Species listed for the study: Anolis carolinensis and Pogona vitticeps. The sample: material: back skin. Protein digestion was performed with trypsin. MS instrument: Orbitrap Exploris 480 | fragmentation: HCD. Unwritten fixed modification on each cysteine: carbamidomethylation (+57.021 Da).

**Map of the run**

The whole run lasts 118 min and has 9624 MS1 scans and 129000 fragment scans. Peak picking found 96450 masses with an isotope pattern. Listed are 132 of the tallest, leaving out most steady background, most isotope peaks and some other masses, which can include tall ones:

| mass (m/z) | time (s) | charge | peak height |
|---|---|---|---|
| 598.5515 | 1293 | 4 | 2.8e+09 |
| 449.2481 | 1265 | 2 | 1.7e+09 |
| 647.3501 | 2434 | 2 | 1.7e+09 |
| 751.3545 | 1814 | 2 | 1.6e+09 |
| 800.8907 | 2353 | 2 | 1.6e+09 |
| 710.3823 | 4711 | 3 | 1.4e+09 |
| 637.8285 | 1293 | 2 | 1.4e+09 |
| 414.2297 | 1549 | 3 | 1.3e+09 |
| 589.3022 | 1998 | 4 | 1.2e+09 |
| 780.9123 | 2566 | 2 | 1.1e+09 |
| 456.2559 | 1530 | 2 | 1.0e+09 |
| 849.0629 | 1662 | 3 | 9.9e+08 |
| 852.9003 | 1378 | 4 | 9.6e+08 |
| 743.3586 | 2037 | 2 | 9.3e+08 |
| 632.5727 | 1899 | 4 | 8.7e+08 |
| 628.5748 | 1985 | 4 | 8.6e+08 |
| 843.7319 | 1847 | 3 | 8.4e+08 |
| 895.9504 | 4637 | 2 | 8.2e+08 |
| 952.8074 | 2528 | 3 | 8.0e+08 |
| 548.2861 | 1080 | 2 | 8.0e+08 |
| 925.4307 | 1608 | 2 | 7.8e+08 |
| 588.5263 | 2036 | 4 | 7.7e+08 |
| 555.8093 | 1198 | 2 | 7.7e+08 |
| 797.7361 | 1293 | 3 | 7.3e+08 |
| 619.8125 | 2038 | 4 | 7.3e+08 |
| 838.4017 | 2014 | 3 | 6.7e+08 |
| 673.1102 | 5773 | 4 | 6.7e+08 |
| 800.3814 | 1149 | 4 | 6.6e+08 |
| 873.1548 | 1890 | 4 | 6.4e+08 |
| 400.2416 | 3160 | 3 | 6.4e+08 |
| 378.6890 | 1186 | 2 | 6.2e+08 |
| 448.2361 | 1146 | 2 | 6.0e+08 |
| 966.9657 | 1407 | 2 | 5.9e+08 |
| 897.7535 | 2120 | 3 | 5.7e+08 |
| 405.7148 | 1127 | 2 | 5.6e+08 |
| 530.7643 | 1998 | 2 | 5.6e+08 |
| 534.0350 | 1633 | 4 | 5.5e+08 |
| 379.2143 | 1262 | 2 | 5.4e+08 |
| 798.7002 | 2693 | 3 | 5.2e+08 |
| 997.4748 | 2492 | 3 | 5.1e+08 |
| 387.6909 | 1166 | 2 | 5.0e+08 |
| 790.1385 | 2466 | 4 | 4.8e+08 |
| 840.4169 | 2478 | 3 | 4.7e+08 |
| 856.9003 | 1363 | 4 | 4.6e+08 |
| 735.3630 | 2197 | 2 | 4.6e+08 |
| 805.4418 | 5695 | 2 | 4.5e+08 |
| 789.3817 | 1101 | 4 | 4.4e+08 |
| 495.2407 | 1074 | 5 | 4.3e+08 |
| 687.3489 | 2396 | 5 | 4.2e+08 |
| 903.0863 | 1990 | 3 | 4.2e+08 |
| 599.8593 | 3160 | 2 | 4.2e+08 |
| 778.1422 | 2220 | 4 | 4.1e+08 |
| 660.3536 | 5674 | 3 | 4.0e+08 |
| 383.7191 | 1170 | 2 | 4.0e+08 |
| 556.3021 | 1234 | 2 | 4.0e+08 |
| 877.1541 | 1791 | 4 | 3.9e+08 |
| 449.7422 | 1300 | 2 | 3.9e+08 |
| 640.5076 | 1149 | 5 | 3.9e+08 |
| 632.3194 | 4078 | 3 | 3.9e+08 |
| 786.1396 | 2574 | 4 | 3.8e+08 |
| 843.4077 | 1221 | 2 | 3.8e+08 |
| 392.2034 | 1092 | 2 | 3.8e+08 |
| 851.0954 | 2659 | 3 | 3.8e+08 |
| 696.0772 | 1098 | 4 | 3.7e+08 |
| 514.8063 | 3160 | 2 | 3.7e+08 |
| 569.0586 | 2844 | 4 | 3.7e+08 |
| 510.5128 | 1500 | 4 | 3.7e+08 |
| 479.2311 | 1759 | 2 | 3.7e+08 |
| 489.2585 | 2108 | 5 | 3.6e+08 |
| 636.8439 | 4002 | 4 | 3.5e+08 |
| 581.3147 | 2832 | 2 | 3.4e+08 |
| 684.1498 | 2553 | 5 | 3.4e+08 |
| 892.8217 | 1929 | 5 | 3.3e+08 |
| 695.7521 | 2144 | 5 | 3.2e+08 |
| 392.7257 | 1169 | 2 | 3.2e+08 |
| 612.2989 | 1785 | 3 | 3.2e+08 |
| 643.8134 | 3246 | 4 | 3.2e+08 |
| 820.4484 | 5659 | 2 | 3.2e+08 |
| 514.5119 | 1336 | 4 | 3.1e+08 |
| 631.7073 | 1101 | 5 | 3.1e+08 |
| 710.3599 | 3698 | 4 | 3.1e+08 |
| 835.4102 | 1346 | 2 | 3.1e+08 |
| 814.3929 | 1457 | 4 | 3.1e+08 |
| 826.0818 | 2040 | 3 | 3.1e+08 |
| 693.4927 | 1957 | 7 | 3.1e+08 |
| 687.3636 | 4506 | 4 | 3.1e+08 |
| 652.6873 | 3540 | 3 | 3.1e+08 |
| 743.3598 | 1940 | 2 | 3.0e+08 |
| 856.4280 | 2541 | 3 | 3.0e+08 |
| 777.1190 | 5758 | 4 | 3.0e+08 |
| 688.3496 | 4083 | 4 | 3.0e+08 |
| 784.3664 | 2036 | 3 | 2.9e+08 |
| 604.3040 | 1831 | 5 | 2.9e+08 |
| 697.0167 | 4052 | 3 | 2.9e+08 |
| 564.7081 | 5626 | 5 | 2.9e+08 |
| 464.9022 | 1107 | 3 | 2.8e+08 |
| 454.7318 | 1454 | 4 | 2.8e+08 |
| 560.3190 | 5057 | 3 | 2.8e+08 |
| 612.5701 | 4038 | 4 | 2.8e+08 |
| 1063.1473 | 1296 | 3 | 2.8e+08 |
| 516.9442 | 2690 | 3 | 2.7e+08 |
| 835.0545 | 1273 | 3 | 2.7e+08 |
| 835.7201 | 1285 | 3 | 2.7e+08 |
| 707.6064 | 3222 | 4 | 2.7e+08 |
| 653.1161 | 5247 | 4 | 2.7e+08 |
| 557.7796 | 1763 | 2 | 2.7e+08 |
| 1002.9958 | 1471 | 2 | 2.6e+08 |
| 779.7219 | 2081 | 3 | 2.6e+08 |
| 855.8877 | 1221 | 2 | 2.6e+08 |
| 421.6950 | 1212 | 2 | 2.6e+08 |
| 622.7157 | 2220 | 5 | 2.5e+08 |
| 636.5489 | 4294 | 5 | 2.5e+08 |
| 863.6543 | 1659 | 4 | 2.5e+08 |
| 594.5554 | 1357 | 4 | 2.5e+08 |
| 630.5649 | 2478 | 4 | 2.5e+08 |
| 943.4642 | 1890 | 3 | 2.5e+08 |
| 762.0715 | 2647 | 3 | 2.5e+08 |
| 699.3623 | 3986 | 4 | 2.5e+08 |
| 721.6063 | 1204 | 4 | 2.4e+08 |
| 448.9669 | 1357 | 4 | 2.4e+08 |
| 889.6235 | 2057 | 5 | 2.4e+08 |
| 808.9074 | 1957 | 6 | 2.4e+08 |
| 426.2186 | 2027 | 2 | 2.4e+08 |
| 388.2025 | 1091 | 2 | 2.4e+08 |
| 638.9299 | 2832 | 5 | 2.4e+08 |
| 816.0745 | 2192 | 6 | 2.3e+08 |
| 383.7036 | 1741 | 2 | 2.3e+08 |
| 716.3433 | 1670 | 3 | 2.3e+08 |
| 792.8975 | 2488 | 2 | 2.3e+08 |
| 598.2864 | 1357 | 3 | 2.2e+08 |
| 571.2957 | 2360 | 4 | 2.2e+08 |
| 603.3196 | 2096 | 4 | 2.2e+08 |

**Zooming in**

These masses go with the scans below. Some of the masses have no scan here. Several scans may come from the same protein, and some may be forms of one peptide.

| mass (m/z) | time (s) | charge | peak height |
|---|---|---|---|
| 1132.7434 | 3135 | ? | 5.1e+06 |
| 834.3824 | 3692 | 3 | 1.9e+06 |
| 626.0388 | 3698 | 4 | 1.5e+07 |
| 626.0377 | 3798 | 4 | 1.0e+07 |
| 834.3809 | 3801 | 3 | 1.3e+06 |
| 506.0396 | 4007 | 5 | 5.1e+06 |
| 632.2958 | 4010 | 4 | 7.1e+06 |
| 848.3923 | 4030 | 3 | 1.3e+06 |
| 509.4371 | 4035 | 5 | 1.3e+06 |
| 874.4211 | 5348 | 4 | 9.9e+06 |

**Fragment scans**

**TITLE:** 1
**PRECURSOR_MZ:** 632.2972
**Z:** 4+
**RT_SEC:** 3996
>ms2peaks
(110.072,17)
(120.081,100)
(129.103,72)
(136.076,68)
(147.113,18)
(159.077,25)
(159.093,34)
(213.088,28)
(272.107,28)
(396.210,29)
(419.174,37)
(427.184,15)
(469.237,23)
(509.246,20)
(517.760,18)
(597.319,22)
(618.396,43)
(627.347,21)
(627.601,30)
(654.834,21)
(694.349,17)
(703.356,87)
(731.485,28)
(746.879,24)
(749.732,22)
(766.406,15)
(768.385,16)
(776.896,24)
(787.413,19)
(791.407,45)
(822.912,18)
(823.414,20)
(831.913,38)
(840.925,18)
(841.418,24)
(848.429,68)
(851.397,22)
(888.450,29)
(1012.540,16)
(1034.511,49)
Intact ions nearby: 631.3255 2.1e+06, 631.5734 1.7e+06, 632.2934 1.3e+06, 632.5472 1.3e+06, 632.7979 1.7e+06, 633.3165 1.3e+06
Plausible peptides:
1. (+26)-MNFPAEEEFPDLTKHNNHMAK (35%)
Source protein: Creatine kinase M-type (CKM, A0A6J0T6F6), if the peptide is right
Peak identities: y1 147.113; y7 851.397; y10++ 597.319; y11++ 654.834; y12++ 703.356; y12+++ 469.237; y13++ 776.896; y14++ 841.418; b2 272.107; b3 419.174; y1-H2O 129.103; y12-H2O++ 694.349; y13-NH3++ 768.385; internal PAEE 427.184; H immonium 110.072; F immonium 120.081

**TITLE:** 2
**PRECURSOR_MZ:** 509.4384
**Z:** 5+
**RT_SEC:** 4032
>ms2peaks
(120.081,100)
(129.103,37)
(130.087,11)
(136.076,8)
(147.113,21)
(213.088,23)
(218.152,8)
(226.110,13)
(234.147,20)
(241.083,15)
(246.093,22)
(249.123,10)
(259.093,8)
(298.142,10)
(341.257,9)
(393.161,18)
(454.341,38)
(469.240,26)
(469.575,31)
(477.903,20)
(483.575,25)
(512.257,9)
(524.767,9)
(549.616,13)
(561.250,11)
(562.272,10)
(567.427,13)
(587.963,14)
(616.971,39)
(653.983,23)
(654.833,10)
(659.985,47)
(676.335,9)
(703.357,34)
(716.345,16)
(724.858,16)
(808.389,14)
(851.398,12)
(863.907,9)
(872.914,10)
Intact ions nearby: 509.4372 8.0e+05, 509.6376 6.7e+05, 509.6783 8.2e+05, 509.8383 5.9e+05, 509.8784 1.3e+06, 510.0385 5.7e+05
Plausible peptides:
1. MNFPAEEEFPDLTK(carb)HNNHMAK (35%)
Source protein: Creatine kinase M-type (CKM, A0A6J0T6F6), if the peptide is right
Peak identities: y1 147.113; y2 218.152; y7 851.398; y9++ 562.272; y11++ 676.335; y12++ 724.858; y12+++ 483.575; b2 246.093; b3 393.161; b5 561.250; y1-H2O 129.103; y1-NH3 130.087; y12-NH3++ 716.345; internal PAE 298.142; F immonium 120.081

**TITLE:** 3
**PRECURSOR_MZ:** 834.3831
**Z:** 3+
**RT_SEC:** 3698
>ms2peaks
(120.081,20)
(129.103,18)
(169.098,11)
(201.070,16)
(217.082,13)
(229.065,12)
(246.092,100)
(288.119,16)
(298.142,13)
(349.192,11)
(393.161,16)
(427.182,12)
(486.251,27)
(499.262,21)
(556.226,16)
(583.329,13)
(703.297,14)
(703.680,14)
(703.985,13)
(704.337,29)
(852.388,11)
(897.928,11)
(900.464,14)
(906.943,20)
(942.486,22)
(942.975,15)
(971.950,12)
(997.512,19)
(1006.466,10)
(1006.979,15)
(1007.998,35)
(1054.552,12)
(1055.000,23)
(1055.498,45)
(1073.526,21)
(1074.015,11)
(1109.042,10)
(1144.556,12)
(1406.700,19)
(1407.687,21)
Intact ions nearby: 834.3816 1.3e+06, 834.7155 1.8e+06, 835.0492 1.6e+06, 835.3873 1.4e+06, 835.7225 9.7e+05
Plausible peptides:
1. MNFPAEEEFPDLTKHNN(deam)HMAK (60%)
2. MNFPAEEEFPDLTKHN(deam)NHMAK (25%)
These differ only in where the modification sits.
Source protein: Creatine kinase M-type (CKM, A0A6J0T6F6)
Peak identities for the leading candidate: y3 349.192; y4 486.251; y7 852.388; y12 1406.700; y17++ 1006.466; y18++ 1055.000; b2 246.092; b3 393.161; y1-H2O 129.103; b2-NH3 229.065; internal PAE 298.142; internal PAEE 427.182; internal PAEEE 556.226; internal PAEEEF 703.297; F immonium 120.081; y18++ 13C 1055.498

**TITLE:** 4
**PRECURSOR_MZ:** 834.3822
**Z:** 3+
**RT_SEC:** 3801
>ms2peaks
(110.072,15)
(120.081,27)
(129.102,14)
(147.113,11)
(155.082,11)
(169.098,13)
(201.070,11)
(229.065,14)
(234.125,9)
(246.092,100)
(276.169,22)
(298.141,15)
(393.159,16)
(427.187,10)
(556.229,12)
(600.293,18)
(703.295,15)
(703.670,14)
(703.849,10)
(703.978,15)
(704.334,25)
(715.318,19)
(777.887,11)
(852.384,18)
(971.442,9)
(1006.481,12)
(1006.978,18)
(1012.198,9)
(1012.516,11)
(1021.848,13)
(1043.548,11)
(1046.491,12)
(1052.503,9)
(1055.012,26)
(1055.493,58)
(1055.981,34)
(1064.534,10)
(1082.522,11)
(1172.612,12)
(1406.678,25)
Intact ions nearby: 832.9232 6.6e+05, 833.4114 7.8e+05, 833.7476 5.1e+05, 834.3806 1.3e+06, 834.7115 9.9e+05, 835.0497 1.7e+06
Plausible peptides:
1. MNFPAEEEFPDLTKHN(deam)NHMAK (80%)
2. MNFPAEEEFPDLTKHNN(deam)HMAK (10%)
These differ only in where the modification sits.
Source protein: Creatine kinase M-type (CKM, A0A6J0T6F6)
Peak identities for the leading candidate: y1 147.113; y5 600.293; y6 715.318; y7 852.384; y12 1406.678; y12++ 703.849; y17++ 1006.481; b2 246.092; b3 393.159; y1-H2O 129.102; y18-NH3++ 1046.491; b2-NH3 229.065; internal PA 169.098; internal PAE 298.141; internal PAEE 427.187; internal PAEEE 556.229; internal PAEEEF 703.295; H immonium 110.072; F immonium 120.081; y17++ 13C 1006.978

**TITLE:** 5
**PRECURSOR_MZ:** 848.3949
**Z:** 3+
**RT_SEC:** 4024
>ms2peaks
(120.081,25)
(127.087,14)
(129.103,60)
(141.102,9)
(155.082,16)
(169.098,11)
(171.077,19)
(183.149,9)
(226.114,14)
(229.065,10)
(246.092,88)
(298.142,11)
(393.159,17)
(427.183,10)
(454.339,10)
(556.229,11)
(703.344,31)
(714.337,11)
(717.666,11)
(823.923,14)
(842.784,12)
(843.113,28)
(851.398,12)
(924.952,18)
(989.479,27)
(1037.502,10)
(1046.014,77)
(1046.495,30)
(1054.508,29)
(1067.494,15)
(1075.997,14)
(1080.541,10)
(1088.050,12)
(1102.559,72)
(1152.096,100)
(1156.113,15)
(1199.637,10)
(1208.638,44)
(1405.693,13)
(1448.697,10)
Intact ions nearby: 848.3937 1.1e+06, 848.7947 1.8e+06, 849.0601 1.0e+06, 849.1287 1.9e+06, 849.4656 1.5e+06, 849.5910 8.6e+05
Plausible peptides: no peptide assigned

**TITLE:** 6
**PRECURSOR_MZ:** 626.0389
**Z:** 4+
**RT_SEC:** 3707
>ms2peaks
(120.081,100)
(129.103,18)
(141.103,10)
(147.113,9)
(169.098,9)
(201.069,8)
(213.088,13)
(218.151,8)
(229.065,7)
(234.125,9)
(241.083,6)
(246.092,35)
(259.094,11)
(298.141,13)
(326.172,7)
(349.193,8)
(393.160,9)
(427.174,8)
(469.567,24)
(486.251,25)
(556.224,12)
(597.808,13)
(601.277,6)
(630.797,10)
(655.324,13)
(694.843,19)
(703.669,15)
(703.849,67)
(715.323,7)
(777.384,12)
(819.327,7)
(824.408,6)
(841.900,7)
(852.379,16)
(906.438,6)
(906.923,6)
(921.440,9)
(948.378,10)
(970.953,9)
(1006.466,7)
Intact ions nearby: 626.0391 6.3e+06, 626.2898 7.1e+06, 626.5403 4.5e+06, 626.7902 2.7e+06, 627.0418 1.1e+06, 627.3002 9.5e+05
Plausible peptides:
1. MNFPAEEEFPDLTKHNN(deam)HMAK (90%)
2. MNFPAEEEFPDLTKHN(deam)NHMAK (10%)
These differ only in where the modification sits.
Source protein: Creatine kinase M-type (CKM, A0A6J0T6F6)
Peak identities for the leading candidate: y1 147.113; y2 218.151; y3 349.193; y4 486.251; y5 601.277; y6 715.323; y7 852.379; y10++ 597.808; y11++ 655.324; y12++ 703.849; y12+++ 469.567; y13++ 777.384; y14++ 841.900; y15++ 906.438; y16++ 970.953; y17++ 1006.466; y18+++ 703.669; b2 246.092; b3 393.160; b7 819.327; b8 948.378; y1-H2O 129.103; y12-H2O++ 694.843; b2-NH3 229.065; internal PA-CO 141.103; internal PA 169.098; internal PD 213.088; internal EE-H2O 241.083; internal EE 259.094; internal PAE 298.141; internal PDL 326.172; internal PAEEE 556.224; F immonium 120.081

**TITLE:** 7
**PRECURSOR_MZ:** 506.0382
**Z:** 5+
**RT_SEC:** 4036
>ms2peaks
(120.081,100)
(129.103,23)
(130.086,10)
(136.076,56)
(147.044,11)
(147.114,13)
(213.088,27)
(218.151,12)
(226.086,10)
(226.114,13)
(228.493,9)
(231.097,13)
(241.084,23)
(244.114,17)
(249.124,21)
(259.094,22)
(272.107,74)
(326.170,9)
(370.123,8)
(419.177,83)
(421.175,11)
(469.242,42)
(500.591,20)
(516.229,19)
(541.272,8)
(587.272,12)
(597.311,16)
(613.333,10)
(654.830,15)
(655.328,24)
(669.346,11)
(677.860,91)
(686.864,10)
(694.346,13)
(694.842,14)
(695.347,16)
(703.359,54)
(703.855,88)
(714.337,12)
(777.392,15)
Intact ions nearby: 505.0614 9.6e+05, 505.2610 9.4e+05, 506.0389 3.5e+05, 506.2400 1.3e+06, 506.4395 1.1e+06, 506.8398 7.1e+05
Plausible peptides:
1. (+26)-MNFPAEEEFPDLTKHNNHMAK (90%)
Source protein: Creatine kinase M-type (CKM, A0A6J0T6F6)
Peak identities: y1 147.114; y2 218.151; y6 714.337; y10++ 597.311; y11++ 654.830; y12++ 703.359; y12+++ 469.242; b2 272.107; b3 419.177; b4 516.229; b5 587.272; y1-H2O 129.103; y1-NH3 130.086; y12-H2O++ 694.346; y12-NH3++ 694.842; a2 244.114; internal PD 213.088; internal EE-CO 231.097; internal EE-H2O 241.084; internal EE 259.094; internal PDL 326.170; F immonium 120.081; y11++ 13C 655.328; y12-NH3++ 13C 695.347; y12++ 13C 703.855

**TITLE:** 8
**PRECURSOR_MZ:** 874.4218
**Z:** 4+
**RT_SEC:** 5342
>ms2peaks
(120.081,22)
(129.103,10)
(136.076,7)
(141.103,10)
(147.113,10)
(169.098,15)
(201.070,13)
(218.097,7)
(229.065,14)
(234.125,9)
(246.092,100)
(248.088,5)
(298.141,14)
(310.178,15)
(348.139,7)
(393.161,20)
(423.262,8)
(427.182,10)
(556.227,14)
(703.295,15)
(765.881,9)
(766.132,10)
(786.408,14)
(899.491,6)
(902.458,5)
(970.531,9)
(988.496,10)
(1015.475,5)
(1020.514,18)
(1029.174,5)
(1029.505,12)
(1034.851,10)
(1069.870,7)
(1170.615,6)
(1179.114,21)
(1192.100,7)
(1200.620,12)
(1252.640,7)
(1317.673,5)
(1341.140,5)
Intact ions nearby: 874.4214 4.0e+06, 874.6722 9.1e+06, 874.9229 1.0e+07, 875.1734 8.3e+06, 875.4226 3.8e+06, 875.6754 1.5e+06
Plausible peptides:
1. MNFPAEEEFPDLTK(carb)HNNHMAKALTFDIYK (15%)
2. MNFPAEEEFPDLTKHNNHMAK(carb)ALTFDIYK (15%)
These differ only in where the modification sits.
Source protein: Creatine kinase M-type (CKM, A0A6J0T6F6), if the peptide is right
Peak identities for the leading candidate: y1 147.113; y2 310.178; y3 423.262; y6 786.408; y7 899.491; y8 970.531; y20++ 1200.620; y26+++ 1034.851; b2 246.092; b3 393.161; y1-H2O 129.103; y20-NH3++ 1192.100; b2-NH3 229.065; a2 218.097; internal PA-CO 141.103; internal PA 169.098; internal PAE 298.141; internal PAEE 427.182; internal PAEEE 556.227; internal PAEEEF 703.295; F immonium 120.081; Y immonium 136.076

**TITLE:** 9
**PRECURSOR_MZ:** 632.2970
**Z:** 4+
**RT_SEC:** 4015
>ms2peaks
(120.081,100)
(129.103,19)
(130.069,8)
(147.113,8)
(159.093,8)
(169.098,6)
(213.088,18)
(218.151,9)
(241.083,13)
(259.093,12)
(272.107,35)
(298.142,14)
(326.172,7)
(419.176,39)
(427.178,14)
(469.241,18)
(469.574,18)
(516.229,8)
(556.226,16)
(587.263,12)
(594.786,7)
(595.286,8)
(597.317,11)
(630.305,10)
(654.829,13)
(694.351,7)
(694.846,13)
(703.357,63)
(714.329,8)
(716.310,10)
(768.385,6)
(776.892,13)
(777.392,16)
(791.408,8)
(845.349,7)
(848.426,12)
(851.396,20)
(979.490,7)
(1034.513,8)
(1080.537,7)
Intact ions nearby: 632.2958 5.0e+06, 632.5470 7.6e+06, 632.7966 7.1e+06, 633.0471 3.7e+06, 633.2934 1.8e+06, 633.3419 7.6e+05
The same neutral mass as scan 7, at another charge and at about the same time. The peaks in common include scan 7's b4, b5, y1, y2, y10++, y11++, y12++ and y12+++.
Plausible peptides:
1. (+26)-MNFPAEEEFPDLTKHNNHMAK (90%)
Source protein: Creatine kinase M-type (CKM, A0A6J0T6F6)
Peak identities: y1 147.113; y2 218.151; y7 851.396; y8 979.490; y9 1080.537; y10++ 597.317; y11++ 654.829; y12++ 703.357; y12+++ 469.241; y13++ 776.892; b2 272.107; b3 419.176; b4 516.229; b5 587.263; b6 716.310; b7 845.349; y1-H2O 129.103; y12-H2O++ 694.351; y12-NH3++ 694.846; y13-NH3++ 768.385; a1 130.069; internal PA 169.098; internal PD 213.088; internal EE-H2O 241.083; internal EE 259.093; internal PAE 298.142; internal PDL 326.172; internal PAEEE 556.226; F immonium 120.081; y12+++ 13C 469.574; y13++ 13C 777.392

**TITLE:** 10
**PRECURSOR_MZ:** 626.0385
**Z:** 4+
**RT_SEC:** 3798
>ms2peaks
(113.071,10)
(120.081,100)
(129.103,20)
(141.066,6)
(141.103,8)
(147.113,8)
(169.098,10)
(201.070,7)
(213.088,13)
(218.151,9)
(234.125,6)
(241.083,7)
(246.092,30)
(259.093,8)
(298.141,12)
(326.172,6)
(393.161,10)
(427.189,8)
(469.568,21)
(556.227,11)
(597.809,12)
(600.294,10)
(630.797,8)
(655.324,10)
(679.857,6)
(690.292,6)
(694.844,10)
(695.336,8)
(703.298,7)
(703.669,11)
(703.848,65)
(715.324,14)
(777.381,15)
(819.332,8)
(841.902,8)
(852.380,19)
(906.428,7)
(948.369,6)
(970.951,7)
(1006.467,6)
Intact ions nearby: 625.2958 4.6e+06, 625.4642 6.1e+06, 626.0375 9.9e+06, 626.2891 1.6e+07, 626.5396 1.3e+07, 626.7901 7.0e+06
The same precursor as scan 6, but 2 min later. A modification may sit on another residue here, which would move the fragments between the two sites. The peaks in common include that scan's y12++, y12+++, y13++, y14++, y15++, y16++, y17++ and y18+++.
Plausible peptides:
1. MNFPAEEEFPDLTKHN(deam)NHMAK (90%)
2. MNFPAEEEFPDLTKHNN(deam)HMAK (10%)
These differ only in where the modification sits.
Source protein: Creatine kinase M-type (CKM, A0A6J0T6F6)
Peak identities for the leading candidate: y1 147.113; y2 218.151; y5 600.294; y6 715.324; y7 852.380; y10++ 597.809; y11++ 655.324; y12++ 703.848; y12+++ 469.568; y13++ 777.381; y14++ 841.902; y15++ 906.428; y16++ 970.951; y17++ 1006.467; y18+++ 703.669; b2 246.092; b3 393.161; b6 690.292; b7 819.332; b8 948.369; y1-H2O 129.103; y12-H2O++ 694.844; y12-NH3++ 695.336; internal PA-CO 141.103; internal PA 169.098; internal PD 213.088; internal EE-H2O 241.083; internal EE 259.093; internal PAE 298.141; internal PDL 326.172; internal PAEEE 556.227; internal PAEEEF 703.298; F immonium 120.081

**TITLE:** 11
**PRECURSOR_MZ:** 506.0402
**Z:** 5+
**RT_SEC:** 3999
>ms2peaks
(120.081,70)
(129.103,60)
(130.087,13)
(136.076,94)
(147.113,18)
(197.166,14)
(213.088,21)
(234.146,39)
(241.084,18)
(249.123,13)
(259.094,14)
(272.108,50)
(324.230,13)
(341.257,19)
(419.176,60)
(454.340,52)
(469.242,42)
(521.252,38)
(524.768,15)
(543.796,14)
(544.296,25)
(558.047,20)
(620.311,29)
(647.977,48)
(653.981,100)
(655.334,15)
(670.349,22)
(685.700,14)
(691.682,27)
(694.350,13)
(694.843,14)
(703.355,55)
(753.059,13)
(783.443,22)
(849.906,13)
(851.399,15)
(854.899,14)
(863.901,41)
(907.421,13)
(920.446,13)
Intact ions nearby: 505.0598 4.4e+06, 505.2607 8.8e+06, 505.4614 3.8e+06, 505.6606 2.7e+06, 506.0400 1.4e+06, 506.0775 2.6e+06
Plausible peptides:
1. (+26)-MNFPAEEEFPDLTKHNNHMAK (40%)
Source protein: Creatine kinase M-type (CKM, A0A6J0T6F6), if the peptide is right
Peak identities: y1 147.113; y7 851.399; y12++ 703.355; y12+++ 469.242; b2 272.108; b3 419.176; y1-H2O 129.103; y1-NH3 130.087; y12-H2O++ 694.350; y12-NH3++ 694.843; F immonium 120.081

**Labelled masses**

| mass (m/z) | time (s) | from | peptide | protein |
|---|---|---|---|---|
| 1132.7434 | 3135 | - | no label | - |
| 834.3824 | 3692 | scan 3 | MNFPAEEEFPDLTKHNN(deam)HMAK (site uncertain) | CKM |
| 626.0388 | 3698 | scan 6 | MNFPAEEEFPDLTKHNN(deam)HMAK (site uncertain) | CKM |
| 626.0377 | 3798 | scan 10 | MNFPAEEEFPDLTKHN(deam)NHMAK (site uncertain) | CKM |
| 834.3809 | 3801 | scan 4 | MNFPAEEEFPDLTKHN(deam)NHMAK (site uncertain) | CKM |
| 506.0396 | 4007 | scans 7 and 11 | (+26)-MNFPAEEEFPDLTKHNNHMAK | CKM |
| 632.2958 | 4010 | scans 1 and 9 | (+26)-MNFPAEEEFPDLTKHNNHMAK | CKM |
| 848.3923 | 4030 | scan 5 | no label | - |
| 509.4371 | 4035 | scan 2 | MNFPAEEEFPDLTK(carb)HNNHMAK (only a guess) | CKM, if the peptide is right |
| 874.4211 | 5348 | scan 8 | MNFPAEEEFPDLTK(carb)HNNHMAKALTFDIYK (only a guess) | CKM, if the peptide is right |